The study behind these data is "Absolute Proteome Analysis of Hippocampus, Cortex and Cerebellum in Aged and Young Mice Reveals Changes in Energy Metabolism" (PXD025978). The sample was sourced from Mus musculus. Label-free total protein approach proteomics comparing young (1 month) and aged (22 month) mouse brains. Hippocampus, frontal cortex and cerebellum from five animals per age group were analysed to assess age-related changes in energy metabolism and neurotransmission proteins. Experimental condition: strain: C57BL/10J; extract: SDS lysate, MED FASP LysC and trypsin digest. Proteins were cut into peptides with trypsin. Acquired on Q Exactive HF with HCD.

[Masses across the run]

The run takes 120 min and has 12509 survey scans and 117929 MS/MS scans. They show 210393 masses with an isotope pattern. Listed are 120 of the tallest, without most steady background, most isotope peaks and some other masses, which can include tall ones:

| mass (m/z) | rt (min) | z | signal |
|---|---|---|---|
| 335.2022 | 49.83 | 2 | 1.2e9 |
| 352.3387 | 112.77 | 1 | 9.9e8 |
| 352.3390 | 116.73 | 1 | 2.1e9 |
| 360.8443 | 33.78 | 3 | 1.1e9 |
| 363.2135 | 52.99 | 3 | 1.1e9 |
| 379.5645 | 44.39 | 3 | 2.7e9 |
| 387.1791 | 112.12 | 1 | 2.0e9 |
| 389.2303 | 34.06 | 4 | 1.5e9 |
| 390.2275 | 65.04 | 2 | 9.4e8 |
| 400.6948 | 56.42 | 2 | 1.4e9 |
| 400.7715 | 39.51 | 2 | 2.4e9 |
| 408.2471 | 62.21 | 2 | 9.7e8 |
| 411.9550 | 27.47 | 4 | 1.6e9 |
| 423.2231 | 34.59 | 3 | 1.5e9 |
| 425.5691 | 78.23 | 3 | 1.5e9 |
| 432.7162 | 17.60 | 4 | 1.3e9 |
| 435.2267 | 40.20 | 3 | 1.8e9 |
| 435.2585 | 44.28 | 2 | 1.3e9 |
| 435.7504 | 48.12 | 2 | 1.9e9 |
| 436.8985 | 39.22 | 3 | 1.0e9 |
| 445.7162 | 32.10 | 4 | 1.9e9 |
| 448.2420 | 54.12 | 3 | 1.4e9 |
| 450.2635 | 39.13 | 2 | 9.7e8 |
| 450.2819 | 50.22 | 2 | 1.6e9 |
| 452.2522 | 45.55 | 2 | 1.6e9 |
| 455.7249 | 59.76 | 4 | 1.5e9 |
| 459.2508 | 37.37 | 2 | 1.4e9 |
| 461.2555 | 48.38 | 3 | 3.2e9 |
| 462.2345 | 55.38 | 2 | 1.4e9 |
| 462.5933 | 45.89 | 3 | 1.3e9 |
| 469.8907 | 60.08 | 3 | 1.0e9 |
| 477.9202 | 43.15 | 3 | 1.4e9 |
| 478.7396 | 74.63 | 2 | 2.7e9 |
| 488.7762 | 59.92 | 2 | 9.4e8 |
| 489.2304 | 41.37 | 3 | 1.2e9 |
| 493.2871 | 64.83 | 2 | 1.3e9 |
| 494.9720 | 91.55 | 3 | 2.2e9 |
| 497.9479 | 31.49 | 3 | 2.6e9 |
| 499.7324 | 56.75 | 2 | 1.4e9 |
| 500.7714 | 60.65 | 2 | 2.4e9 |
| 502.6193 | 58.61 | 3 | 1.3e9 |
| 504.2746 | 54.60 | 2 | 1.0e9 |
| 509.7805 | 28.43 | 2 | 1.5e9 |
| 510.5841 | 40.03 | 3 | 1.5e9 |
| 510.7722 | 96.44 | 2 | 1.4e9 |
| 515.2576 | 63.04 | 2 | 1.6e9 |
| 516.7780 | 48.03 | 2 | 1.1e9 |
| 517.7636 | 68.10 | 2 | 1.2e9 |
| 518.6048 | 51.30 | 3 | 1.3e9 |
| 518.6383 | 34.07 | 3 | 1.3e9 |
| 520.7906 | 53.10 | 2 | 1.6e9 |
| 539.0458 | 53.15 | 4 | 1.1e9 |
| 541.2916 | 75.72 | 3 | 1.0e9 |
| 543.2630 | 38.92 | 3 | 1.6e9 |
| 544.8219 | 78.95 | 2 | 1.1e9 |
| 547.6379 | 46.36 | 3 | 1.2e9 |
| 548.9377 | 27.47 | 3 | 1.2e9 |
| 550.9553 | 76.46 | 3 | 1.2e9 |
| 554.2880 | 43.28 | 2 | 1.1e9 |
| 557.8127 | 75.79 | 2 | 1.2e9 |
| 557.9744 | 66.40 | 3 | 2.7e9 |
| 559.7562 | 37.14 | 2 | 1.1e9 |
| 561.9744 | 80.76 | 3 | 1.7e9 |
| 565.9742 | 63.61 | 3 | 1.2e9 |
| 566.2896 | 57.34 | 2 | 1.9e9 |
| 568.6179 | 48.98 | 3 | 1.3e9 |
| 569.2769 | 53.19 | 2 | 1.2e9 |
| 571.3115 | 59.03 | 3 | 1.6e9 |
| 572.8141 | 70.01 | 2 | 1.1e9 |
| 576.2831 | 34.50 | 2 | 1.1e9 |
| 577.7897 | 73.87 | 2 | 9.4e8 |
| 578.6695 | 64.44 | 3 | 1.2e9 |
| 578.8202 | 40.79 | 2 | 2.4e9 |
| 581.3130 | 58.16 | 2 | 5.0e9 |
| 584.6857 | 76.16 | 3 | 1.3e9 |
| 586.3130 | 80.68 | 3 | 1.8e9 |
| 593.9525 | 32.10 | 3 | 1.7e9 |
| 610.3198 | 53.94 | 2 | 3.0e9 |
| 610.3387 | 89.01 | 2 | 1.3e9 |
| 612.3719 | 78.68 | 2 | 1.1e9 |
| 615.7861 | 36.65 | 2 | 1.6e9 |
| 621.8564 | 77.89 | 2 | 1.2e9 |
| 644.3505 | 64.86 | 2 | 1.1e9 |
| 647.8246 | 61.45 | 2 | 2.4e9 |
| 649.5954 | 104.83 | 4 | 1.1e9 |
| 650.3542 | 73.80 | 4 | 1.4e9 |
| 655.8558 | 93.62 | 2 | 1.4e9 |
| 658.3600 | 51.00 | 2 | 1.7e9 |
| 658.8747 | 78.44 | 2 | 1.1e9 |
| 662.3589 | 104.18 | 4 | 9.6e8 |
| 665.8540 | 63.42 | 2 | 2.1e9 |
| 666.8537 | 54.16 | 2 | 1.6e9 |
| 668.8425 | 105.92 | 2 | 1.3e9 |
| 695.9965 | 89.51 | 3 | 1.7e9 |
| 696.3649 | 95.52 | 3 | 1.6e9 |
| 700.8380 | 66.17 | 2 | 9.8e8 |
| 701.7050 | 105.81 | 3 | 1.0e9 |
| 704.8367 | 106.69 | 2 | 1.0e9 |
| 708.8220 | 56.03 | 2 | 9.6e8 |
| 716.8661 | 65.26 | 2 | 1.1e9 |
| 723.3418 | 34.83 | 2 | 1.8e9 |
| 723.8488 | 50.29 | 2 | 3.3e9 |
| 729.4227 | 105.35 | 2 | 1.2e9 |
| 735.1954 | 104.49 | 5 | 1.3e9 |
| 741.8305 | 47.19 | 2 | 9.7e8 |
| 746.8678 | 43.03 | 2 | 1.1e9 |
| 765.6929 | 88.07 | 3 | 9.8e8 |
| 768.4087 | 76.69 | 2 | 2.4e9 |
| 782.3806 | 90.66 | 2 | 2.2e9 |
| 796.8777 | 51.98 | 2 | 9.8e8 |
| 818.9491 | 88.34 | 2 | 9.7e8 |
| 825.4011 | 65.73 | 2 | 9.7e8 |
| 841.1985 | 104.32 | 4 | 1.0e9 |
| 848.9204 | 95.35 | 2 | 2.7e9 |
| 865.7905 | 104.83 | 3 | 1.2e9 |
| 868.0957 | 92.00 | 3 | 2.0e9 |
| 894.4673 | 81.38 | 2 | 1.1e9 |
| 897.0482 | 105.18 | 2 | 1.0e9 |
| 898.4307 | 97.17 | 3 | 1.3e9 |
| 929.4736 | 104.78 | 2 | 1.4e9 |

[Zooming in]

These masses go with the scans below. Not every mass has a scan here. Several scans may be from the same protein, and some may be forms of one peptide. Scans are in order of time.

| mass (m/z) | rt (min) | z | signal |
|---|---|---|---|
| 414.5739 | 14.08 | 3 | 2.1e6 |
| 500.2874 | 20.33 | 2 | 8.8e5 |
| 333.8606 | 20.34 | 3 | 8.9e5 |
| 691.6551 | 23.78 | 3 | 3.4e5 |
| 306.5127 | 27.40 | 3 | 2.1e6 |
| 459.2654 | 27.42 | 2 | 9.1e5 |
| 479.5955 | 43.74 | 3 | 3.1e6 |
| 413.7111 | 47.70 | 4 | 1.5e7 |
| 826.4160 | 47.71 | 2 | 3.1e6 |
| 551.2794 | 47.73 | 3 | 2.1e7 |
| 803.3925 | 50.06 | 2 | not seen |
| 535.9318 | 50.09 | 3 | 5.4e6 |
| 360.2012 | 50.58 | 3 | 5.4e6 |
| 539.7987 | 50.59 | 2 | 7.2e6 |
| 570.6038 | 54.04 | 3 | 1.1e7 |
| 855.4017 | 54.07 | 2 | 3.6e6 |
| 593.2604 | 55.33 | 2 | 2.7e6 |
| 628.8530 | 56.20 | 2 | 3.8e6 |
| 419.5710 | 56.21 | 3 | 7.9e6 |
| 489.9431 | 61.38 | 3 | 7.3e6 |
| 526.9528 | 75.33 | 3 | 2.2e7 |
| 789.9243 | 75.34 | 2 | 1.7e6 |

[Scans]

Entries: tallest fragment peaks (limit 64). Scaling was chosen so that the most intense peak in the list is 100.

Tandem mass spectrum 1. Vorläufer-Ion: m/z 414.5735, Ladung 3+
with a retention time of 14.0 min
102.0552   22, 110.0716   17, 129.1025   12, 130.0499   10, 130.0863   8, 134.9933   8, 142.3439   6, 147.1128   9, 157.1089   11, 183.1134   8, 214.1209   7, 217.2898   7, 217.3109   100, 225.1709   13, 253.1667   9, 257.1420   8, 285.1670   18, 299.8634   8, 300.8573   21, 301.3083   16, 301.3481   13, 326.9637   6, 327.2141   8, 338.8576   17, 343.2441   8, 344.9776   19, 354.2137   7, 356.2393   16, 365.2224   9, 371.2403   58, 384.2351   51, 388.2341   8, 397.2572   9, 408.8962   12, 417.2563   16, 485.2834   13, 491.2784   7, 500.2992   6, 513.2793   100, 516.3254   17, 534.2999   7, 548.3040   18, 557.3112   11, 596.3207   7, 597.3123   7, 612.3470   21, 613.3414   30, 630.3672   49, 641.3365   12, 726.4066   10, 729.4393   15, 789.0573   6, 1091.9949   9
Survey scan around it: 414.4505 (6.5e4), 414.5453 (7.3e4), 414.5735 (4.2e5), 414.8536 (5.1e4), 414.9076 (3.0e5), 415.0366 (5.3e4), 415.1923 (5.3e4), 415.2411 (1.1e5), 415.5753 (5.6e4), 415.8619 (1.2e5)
Marked peaks: 147.1128 -> y1; 417.2563 -> y3; 516.3254 -> y4; 630.3672 -> y5; 729.4393 -> y6; 365.2224 -> y6²⁺; 285.1670 -> b2; 384.2351 -> b3; 513.2793 -> b4; 257.1420 -> b4²⁺; 612.3470 -> b5; 491.2784 -> b8²⁺; 548.3040 -> b9²⁺; 129.1025 -> y1-H2O; 130.0863 -> y1-NH3; 613.3414 -> y5-NH3; 534.2999 -> y9-H2O²⁺; 356.2393 -> a3; 485.2834 -> a4; 408.8962 -> precursor-NH3³⁺; 102.0552 -> immonium E
Match: RQVEVNVRNK [high]
Protein: Hepatocyte growth factor-regulated tyrosine kinase substrate (Hgs, Q99LI8)

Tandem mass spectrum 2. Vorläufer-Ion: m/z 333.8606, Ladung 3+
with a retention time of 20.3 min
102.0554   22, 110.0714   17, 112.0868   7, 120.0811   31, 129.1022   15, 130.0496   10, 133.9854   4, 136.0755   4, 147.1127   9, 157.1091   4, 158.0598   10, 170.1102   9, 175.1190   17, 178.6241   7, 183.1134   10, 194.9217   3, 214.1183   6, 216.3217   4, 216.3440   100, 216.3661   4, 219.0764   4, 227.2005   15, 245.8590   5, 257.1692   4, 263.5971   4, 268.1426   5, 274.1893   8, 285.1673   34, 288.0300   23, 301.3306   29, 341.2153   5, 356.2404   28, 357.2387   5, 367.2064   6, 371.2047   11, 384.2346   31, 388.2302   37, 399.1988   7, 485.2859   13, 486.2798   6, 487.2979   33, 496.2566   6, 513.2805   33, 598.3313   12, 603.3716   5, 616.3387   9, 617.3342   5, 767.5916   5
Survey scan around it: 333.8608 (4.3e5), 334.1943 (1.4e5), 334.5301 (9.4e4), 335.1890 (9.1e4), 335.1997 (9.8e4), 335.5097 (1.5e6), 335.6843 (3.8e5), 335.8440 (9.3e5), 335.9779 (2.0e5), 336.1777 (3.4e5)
Compared with scan 1, the neutral mass is about 242.14 Da lighter. Shared peaks include that scan's b2, b3 and b4. Moved by the same mass: scan 1's y3 to 175.1190 (y1 here), y4 to 274.1893 (y2 here), y5 to 388.2302 (y3 here), y6 to 487.2979 (y4 here).
Marked peaks: 175.1190 -> y1; 274.1893 -> y2; 388.2302 -> y3; 487.2979 -> y4; 616.3387 -> y5; 285.1673 -> b2; 384.2346 -> b3; 513.2805 -> b4; 157.1091 -> y1-H2O; 371.2047 -> y3-NH3; 598.3313 -> y5-H2O; 268.1426 -> b2-NH3; 367.2064 -> b3-NH3; 496.2566 -> b4-NH3; 257.1692 -> a2; 356.2404 -> a3; 485.2859 -> a4; 214.1183 -> internal-VN; 102.0554 -> immonium E; 112.0868 -> immonium R-NH3
Match: RQVEVNVR [high]
Protein: Hepatocyte growth factor-regulated tyrosine kinase substrate (Hgs, Q99LI8)

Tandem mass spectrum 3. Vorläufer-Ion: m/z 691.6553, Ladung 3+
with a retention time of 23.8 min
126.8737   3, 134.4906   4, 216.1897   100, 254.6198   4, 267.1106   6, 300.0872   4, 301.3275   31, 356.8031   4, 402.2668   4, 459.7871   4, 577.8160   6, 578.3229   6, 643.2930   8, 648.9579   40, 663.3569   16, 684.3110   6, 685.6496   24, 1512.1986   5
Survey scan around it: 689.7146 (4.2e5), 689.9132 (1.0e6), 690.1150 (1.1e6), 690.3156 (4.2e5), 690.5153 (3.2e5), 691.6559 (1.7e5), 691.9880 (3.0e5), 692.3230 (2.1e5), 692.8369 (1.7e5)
Marked peaks: -
Match: unassigned

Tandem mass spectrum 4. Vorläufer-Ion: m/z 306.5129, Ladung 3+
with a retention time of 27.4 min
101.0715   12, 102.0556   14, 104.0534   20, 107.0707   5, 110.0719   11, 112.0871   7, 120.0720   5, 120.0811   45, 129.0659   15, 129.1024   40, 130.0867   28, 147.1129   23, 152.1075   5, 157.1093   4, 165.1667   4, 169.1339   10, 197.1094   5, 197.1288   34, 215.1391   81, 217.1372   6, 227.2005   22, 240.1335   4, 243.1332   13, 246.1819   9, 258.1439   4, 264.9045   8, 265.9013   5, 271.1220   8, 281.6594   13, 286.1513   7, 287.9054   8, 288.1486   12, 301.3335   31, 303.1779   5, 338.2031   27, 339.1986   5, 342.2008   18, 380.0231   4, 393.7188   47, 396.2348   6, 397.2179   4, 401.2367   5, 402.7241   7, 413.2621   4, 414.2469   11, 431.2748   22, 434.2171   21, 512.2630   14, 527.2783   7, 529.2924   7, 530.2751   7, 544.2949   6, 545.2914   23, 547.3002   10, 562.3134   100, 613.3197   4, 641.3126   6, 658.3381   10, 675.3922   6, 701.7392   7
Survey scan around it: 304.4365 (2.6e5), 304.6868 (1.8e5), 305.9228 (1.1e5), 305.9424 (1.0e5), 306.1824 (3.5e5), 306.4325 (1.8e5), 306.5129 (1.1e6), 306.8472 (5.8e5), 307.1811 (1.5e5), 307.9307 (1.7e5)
Marked peaks: 147.1129 -> y1; 431.2748 -> y3; 562.3134 -> y4; 281.6594 -> y4²⁺; 675.3922 -> y5; 338.2031 -> y5²⁺; 402.7241 -> y6²⁺; 243.1332 -> b2; 129.1024 -> y1-H2O; 130.0867 -> y1-NH3; 258.1439 -> y2-NH3; 413.2621 -> y3-H2O; 414.2469 -> y3-NH3; 545.2914 -> y4-NH3; 393.7188 -> y6-H2O²⁺; 215.1391 -> a2; 288.1486 -> internal-MR; 529.2924 -> internal-IMRQ; 530.2751 -> internal-EIMR; 101.0715 -> immonium Q; 102.0556 -> immonium E; 104.0534 -> immonium M; 112.0871 -> immonium R-NH3
Match: LEIMRQK [high]
Protein: Hepatocyte growth factor-regulated tyrosine kinase substrate (Hgs, Q99LI8)

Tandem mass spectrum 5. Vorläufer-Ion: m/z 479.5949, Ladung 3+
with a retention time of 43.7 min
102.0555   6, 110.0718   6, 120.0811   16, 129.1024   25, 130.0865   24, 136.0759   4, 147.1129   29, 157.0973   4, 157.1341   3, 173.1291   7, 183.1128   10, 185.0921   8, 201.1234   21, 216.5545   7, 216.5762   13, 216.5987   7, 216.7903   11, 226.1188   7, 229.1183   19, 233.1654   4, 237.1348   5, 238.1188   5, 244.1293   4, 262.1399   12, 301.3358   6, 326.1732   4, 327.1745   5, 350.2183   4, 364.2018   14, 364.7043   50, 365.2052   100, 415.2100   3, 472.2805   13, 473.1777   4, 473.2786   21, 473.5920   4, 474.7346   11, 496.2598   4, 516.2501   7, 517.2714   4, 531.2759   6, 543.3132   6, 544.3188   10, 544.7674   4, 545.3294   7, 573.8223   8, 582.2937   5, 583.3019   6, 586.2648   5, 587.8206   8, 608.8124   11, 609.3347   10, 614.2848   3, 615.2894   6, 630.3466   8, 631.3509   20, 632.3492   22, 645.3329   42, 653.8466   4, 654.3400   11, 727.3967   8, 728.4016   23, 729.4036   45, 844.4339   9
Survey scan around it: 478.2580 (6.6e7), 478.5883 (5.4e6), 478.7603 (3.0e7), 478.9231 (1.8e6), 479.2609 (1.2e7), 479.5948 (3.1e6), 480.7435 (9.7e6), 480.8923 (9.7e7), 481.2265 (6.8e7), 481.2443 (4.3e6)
Marked peaks: 147.1129 -> y1; 262.1399 -> y2; 415.2100 -> b5; 516.2501 -> b6; 474.7346 -> b9²⁺; 531.2759 -> b10²⁺; 587.8206 -> b11²⁺; 645.3329 -> b12²⁺; 129.1024 -> y1-H2O; 130.0865 -> y1-NH3; 244.1293 -> y2-H2O; 102.0555 -> immonium E; 120.0811 -> immonium F
Match: GRGSGTFERLLDK selected as M+1 [high]
Protein: Hepatocyte growth factor-regulated tyrosine kinase substrate (Hgs, Q99LI8)

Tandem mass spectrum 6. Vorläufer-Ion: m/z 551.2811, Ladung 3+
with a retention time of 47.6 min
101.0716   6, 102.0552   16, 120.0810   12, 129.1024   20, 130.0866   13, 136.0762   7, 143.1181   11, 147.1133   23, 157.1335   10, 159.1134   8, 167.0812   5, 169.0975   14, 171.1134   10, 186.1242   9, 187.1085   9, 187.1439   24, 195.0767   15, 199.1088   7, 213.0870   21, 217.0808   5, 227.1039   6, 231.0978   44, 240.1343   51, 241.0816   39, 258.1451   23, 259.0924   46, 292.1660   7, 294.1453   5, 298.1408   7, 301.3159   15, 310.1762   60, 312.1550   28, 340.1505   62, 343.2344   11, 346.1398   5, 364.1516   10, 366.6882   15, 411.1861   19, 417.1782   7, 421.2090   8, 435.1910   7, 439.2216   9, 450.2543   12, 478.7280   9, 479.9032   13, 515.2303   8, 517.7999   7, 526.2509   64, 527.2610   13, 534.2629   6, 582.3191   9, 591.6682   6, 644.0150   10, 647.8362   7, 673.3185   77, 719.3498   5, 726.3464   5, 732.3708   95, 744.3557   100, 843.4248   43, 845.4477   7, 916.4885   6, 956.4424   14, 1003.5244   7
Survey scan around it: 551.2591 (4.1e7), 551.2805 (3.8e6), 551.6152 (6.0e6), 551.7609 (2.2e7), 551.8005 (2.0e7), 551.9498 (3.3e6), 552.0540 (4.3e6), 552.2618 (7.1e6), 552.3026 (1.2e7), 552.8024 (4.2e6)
Marked peaks: 956.4424 -> y8; 478.7280 -> y8²⁺; 719.3498 -> y13²⁺; 479.9032 -> y13³⁺; 187.1439 -> a2; 102.0552 -> immonium E
Match: TLPEALAPHETERTS [low]
Protein: NAD-dependent protein deacylase sirtuin-5, mitochondrial (Sirt5, Q8K2C6), if the peptide is right
Probable second peptide in the scan: EEVAFSEYK/2 at m/z 551.26, with 147.1133 -> y1; 259.0924 -> b2; 310.1762 -> y2; 439.2216 -> y3; 526.2509 -> y4; 673.3185 -> y5; 744.3557 -> y6; 843.4248 -> y7

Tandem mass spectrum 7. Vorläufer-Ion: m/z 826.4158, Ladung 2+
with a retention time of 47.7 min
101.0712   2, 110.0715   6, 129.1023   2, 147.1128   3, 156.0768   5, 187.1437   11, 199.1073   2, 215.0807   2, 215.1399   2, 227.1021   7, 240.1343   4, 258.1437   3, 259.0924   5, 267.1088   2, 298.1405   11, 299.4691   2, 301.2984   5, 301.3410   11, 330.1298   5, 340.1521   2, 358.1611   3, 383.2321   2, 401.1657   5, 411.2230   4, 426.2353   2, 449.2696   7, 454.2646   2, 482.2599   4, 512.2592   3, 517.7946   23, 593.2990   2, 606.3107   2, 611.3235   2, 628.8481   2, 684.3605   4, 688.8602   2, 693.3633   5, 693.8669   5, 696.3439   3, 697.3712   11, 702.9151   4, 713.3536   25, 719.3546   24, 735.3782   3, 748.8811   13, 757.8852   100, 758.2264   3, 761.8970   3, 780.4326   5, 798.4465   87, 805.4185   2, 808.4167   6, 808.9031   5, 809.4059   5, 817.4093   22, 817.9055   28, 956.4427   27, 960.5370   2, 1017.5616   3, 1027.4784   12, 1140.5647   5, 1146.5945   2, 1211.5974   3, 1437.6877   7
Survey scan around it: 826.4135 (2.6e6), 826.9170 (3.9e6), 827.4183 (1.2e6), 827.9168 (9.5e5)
Marked peaks: 593.2990 -> y5; 956.4427 -> y8; 1027.4784 -> y9; 1140.5647 -> y10; 1211.5974 -> y11; 606.3107 -> y11²⁺; 1437.6877 -> y13; 719.3546 -> y13²⁺; 215.1399 -> b2; 187.1437 -> a2; 817.4093 -> precursor-H2O²⁺; 817.9055 -> precursor-NH3²⁺; 298.1405 -> internal-PEA; 411.2230 -> internal-LPEA; 482.2599 -> internal-PEALA; 110.0715 -> immonium H
Match: TLPEALAPHETERTS [fairly high]
Protein: NAD-dependent protein deacylase sirtuin-5, mitochondrial (Sirt5, Q8K2C6)

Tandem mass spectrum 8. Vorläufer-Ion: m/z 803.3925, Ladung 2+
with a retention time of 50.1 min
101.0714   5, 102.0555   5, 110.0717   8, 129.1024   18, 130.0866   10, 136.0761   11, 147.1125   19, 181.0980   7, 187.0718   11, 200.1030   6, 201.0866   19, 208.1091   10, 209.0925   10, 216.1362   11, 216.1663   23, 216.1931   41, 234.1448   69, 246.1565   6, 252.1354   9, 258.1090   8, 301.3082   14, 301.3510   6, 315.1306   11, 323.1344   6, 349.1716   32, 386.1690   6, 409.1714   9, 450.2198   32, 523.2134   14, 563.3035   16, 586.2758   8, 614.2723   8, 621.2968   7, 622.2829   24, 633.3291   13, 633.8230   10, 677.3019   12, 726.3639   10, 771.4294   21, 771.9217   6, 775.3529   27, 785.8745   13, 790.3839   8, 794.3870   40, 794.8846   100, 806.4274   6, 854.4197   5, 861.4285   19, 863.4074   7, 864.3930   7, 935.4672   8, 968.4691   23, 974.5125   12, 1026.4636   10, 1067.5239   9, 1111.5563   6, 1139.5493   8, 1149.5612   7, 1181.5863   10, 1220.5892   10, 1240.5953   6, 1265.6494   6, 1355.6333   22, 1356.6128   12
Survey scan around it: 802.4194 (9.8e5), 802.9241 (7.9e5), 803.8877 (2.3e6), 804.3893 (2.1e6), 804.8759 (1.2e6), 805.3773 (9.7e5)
Marked peaks: 246.1565 -> y2; 677.3019 -> y6; 790.3839 -> y7; 861.4285 -> y8; 974.5125 -> y9; 1111.5563 -> y10; 1265.6494 -> y12; 633.3291 -> y12²⁺; 209.0925 -> b2-H2O; 323.1344 -> b3-H2O; 614.2723 -> b6-H2O; 102.0555 -> a1; 794.3870 -> precursor-H2O²⁺; 794.8846 -> precursor-NH3²⁺; 101.0714 -> immonium Q; 110.0717 -> immonium H
Match: EPNPGHLAIAQCEAR [high]
Protein: NAD-dependent protein deacylase sirtuin-5, mitochondrial (Sirt5, Q8K2C6)

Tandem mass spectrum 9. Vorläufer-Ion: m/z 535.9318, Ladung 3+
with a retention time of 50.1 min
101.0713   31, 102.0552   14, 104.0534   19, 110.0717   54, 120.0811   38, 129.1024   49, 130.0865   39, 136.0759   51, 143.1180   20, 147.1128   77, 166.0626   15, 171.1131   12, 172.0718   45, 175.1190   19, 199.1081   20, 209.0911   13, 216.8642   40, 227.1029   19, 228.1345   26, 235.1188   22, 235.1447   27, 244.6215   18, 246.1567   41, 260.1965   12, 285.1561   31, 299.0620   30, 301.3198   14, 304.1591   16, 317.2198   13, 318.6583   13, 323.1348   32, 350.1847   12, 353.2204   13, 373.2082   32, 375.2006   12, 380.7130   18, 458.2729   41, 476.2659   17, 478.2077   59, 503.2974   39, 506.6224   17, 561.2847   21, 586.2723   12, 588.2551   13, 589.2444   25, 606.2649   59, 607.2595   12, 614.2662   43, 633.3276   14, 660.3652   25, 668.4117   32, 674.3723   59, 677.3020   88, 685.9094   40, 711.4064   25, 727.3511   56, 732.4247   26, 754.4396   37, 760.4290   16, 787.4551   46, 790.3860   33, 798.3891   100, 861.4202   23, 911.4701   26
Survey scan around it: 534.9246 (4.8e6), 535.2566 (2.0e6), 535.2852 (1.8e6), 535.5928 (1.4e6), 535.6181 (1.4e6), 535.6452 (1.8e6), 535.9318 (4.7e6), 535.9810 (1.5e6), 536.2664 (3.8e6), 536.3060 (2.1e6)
The same neutral mass as scan 8, in a different charge state and at about the same time. Recurring here: that scan's y2, y6, y7, y8 and y12²⁺.
Marked peaks: 175.1190 -> y1; 246.1567 -> y2; 375.2006 -> y3; 478.2077 -> y4; 606.2649 -> y5; 677.3020 -> y6; 790.3860 -> y7; 861.4202 -> y8; 633.3276 -> y12²⁺; 227.1029 -> b2; 588.2551 -> y5-H2O; 589.2444 -> y5-NH3; 209.0911 -> b2-H2O; 323.1348 -> b3-H2O; 614.2662 -> b6-H2O; 727.3511 -> b7-H2O; 798.3891 -> b8-H2O; 911.4701 -> b9-H2O; 102.0552 -> a1; 199.1081 -> a2; 101.0713 -> immonium Q; 110.0717 -> immonium H
Match: EPNPGHLAIAQCEAR [high]
Protein: NAD-dependent protein deacylase sirtuin-5, mitochondrial (Sirt5, Q8K2C6)

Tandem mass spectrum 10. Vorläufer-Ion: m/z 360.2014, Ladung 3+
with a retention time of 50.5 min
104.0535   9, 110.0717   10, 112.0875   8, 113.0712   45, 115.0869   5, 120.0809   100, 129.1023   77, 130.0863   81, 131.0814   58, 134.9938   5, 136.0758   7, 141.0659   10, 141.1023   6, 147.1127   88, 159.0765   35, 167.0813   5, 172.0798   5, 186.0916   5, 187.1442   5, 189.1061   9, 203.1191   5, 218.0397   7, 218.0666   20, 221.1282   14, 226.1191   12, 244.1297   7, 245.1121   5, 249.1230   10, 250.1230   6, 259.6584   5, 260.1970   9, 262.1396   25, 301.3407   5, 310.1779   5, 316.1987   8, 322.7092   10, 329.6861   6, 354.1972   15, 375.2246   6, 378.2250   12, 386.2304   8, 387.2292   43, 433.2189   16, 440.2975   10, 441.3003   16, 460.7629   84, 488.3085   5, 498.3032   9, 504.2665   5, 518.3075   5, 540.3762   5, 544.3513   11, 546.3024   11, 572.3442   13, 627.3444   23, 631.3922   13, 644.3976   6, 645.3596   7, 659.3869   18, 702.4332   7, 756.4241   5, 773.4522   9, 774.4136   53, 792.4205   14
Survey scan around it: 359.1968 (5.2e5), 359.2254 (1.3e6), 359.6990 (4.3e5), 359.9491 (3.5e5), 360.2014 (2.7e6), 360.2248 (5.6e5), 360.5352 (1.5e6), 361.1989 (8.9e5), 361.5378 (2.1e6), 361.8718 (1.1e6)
Marked peaks: 147.1127 -> y1; 262.1396 -> y2; 375.2246 -> y3; 488.3085 -> y4; 322.7092 -> y5²⁺; 773.4522 -> y6; 387.2292 -> y6²⁺; 460.7629 -> y7²⁺; 159.0765 -> b2; 129.1023 -> y1-H2O; 130.0863 -> y1-NH3; 244.1297 -> y2-H2O; 245.1121 -> y2-NH3; 756.4241 -> y6-NH3; 378.2250 -> y6-H2O²⁺; 141.0659 -> b2-H2O; 131.0814 -> a2; 354.1972 -> precursor-H2O³⁺; 221.1282 -> internal-TF-CO; 249.1230 -> internal-TF; 433.2189 -> internal-FER; 498.3032 -> internal-RLLD; 546.3024 -> internal-FERL; 112.0875 -> immonium R-NH3; 120.0809 -> immonium F
Match: GTFERLLDK [high]
Protein: Hepatocyte growth factor-regulated tyrosine kinase substrate (Hgs, Q99LI8)

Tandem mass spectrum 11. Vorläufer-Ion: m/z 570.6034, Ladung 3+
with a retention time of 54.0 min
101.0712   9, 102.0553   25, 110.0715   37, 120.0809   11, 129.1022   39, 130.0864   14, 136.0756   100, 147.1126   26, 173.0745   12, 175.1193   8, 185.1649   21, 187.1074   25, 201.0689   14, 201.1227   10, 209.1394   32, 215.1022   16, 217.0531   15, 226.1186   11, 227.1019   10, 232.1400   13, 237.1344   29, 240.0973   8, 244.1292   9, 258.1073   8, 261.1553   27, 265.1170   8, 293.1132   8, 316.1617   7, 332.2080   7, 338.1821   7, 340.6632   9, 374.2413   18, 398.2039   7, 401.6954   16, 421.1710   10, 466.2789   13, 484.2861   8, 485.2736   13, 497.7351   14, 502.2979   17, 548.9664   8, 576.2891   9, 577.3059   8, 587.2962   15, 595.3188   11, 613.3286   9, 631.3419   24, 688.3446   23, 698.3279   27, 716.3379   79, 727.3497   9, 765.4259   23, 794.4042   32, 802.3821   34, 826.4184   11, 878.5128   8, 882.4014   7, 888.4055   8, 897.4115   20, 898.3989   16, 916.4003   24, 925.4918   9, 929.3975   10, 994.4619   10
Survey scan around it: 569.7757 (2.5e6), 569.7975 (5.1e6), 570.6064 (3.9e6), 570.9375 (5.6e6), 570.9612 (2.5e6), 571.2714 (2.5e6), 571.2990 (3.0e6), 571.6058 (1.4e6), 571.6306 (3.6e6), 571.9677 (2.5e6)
Marked peaks: 147.1126 -> y1; 261.1553 -> y2; 374.2413 -> y3; 502.2979 -> y4; 631.3419 -> y5; 794.4042 -> y6; 897.4115 -> y7; 994.4619 -> y8; 497.7351 -> y8²⁺; 484.2861 -> b4; 587.2962 -> b5; 716.3379 -> b6; 916.4003 -> b8; 129.1022 -> y1-H2O; 130.0864 -> y1-NH3; 244.1292 -> y2-NH3; 485.2736 -> y4-NH3; 613.3286 -> y5-H2O; 466.2789 -> b4-H2O; 698.3279 -> b6-H2O; 102.0553 -> a1; 201.1227 -> a2; 688.3446 -> a6; 888.4055 -> a8; 173.0745 -> internal-PC-CO; 201.0689 -> internal-PC; 227.1019 -> internal-EP; 240.0973 -> internal-EQ-H2O; 258.1073 -> internal-EQ; 265.1170 -> internal-YE-CO; 293.1132 -> internal-YE; 421.1710 -> internal-YEQ; 101.0712 -> immonium Q; 136.0756 -> immonium Y
Match: EVRVCEPCYEQLNK [high]
Protein: Hepatocyte growth factor-regulated tyrosine kinase substrate (Hgs, Q99LI8)

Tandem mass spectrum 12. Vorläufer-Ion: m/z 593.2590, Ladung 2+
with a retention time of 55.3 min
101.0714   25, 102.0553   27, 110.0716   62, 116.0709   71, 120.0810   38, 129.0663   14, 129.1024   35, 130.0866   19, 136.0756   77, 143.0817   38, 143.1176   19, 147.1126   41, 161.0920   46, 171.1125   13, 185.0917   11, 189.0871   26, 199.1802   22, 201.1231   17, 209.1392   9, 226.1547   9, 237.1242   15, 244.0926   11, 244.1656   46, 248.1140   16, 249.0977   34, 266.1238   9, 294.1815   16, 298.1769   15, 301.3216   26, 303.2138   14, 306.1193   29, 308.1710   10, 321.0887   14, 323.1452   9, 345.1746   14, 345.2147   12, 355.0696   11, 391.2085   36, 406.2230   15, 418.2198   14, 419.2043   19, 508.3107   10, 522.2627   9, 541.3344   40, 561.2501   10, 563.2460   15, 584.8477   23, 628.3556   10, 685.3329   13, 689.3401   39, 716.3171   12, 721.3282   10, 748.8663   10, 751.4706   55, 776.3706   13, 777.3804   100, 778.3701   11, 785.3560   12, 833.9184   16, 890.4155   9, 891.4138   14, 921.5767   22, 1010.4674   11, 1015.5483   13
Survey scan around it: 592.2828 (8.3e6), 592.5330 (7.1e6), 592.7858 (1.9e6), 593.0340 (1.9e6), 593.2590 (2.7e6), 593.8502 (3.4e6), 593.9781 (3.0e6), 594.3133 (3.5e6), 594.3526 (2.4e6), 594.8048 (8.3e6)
Marked peaks: -
Match: unassigned
Some peaks fit a peptide that may have been co-isolated: QHGIPIPVTPK/2 at m/z 593.85, with 147.1126 -> y1; 244.1656 -> y2; 266.1238 -> b2; 323.1452 -> b3; 345.2147 -> y3; 541.3344 -> y5; 751.4706 -> y7; 921.5767 -> y9

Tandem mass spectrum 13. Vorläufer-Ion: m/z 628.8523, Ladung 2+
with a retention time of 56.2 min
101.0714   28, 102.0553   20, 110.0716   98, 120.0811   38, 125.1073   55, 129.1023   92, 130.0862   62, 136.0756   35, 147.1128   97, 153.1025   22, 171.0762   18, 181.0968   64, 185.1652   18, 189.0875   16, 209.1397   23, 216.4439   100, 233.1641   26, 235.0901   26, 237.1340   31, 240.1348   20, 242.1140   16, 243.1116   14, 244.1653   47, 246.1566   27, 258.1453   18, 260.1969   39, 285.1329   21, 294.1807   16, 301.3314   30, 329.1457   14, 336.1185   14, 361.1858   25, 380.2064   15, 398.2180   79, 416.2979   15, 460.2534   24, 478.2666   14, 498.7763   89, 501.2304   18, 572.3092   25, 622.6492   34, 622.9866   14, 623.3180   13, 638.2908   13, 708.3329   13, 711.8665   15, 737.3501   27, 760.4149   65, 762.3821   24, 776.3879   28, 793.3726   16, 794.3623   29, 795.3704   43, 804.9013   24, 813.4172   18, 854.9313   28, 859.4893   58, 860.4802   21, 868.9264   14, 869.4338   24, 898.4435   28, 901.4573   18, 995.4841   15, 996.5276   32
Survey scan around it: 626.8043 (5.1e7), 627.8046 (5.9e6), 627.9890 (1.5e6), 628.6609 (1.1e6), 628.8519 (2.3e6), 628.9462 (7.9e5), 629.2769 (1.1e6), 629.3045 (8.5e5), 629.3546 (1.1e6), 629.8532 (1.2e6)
Marked peaks: 147.1128 -> y1; 260.1969 -> y2; 760.4149 -> y7; 859.4893 -> y8; 498.7763 -> y9²⁺; 572.3092 -> y10²⁺; 398.2180 -> b3; 898.4435 -> b8; 129.1023 -> y1-H2O; 130.0862 -> y1-NH3; 380.2064 -> b3-H2O; 233.1641 -> a2; 110.0716 -> immonium H; 120.0811 -> immonium F
Match: IFHVTDNAVIK [high]
Protein: Large ribosomal subunit protein uL3m (Mrpl3, Q99N95)

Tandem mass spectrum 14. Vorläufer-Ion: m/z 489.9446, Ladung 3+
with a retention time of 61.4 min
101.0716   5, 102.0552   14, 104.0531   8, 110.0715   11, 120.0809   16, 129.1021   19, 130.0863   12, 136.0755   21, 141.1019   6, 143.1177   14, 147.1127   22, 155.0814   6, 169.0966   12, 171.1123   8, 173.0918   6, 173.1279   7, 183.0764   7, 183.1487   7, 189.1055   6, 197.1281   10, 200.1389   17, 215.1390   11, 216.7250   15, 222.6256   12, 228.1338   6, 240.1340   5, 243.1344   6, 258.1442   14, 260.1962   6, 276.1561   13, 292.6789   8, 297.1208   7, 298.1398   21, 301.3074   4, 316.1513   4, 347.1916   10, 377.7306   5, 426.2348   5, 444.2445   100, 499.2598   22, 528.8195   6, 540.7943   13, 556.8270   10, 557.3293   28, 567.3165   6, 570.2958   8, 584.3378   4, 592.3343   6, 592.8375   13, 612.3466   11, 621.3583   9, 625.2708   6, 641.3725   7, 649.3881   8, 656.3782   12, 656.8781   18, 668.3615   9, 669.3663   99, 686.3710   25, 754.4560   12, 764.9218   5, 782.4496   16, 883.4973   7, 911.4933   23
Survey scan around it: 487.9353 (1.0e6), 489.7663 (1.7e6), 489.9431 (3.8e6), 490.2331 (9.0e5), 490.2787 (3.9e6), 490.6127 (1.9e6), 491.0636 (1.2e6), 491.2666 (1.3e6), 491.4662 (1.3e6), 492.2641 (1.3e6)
Marked peaks: -
Match: no peptide assigned

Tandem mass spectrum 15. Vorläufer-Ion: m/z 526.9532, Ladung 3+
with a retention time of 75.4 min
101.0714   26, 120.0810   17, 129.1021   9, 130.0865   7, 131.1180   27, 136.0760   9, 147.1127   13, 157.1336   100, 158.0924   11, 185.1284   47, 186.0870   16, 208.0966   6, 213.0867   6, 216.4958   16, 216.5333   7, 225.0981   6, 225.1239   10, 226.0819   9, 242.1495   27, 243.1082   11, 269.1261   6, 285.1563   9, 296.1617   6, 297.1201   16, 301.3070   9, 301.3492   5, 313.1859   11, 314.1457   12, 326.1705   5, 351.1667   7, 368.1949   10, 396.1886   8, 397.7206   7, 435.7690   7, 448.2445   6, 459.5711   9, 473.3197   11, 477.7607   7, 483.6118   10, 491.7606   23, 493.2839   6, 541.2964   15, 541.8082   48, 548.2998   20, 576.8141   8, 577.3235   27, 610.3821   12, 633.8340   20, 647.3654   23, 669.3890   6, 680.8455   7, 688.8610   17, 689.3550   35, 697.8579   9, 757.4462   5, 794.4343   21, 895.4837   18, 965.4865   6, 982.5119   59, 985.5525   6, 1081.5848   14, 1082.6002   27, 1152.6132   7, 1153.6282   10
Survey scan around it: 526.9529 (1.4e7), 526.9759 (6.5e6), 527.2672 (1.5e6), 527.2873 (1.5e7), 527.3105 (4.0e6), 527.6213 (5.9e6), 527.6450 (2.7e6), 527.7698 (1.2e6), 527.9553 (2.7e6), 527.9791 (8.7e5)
Marked peaks: 147.1127 -> y1; 548.2998 -> y4; 647.3654 -> y5; 794.4343 -> y6; 397.7206 -> y6²⁺; 895.4837 -> y7; 448.2445 -> y7²⁺; 982.5119 -> y8; 491.7606 -> y8²⁺; 1081.5848 -> y9; 541.2964 -> y9²⁺; 1152.6132 -> y10; 576.8141 -> y10²⁺; 633.8340 -> y11²⁺; 697.8579 -> y12²⁺; 185.1284 -> b2; 313.1859 -> b3; 129.1021 -> y1-H2O; 130.0865 -> y1-NH3; 965.4865 -> y8-NH3; 688.8610 -> y12-H2O²⁺; 689.3550 -> y12-NH3²⁺; 296.1617 -> b3-NH3; 157.1336 -> a2; 158.0924 -> internal-NA-CO; 186.0870 -> internal-NA; 243.1082 -> internal-QN; 285.1563 -> internal-NAV; 314.1457 -> internal-QNA; 101.0714 -> immonium Q; 120.0810 -> immonium F
Match: ALQNAVSTFVNRMK [high]
Protein: Hepatocyte growth factor-regulated tyrosine kinase substrate (Hgs, Q99LI8)
Probable second peptide in the scan: LQALAPDLFHGLRK/3 at m/z 526.98, with 242.1495 -> b2; 473.3197 -> y4; 610.3821 -> y5; 757.4462 -> y6; 985.5525 -> y8

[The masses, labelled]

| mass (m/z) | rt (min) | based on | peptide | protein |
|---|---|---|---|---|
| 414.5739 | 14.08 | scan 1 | RQVEVNVRNK | Hgs |
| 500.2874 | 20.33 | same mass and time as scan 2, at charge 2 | RQVEVNVR | Hgs |
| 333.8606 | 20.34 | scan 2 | RQVEVNVR | Hgs |
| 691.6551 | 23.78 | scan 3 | unknown | - |
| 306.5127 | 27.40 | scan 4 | LEIMRQK | Hgs |
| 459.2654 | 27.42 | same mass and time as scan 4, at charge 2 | LEIMRQK | Hgs |
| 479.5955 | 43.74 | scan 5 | GRGSGTFERLLDK selected as M+1 | Hgs |
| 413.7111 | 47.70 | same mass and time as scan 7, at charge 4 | TLPEALAPHETERTS | Sirt5 |
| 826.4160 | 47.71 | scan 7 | TLPEALAPHETERTS | Sirt5 |
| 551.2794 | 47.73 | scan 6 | TLPEALAPHETERTS (uncertain) | Sirt5, if the peptide is right |
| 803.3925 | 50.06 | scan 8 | EPNPGHLAIAQCEAR | Sirt5 |
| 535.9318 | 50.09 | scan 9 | EPNPGHLAIAQCEAR | Sirt5 |
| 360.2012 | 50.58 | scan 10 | GTFERLLDK | Hgs |
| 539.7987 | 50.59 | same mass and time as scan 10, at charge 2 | GTFERLLDK | Hgs |
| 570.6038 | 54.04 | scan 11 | EVRVCEPCYEQLNK | Hgs |
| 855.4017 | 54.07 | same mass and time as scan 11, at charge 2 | EVRVCEPCYEQLNK | Hgs |
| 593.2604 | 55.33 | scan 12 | unknown | - |
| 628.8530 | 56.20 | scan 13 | IFHVTDNAVIK | Mrpl3 |
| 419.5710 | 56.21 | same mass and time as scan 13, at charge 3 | IFHVTDNAVIK | Mrpl3 |
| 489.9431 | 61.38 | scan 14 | unknown | - |
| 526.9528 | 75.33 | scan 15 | ALQNAVSTFVNRMK | Hgs |
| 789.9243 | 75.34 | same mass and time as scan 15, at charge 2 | ALQNAVSTFVNRMK | Hgs |

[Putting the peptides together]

- Scans 1, 2, 4, 5, 10, 11 and 15: 7 peptides of Hepatocyte growth factor-regulated tyrosine kinase substrate (Hgs, Q99LI8). These scans cover residues 2-14, 98-107, 208-221, 409-422 and 512-518 of its 775 residues.
- Scans 7, 8 and 9: 2 peptides of NAD-dependent protein deacylase sirtuin-5, mitochondrial (Sirt5, Q8K2C6). These scans cover residues 113-127 and 296-310 of its 310 residues. Scan 6 may belong here too.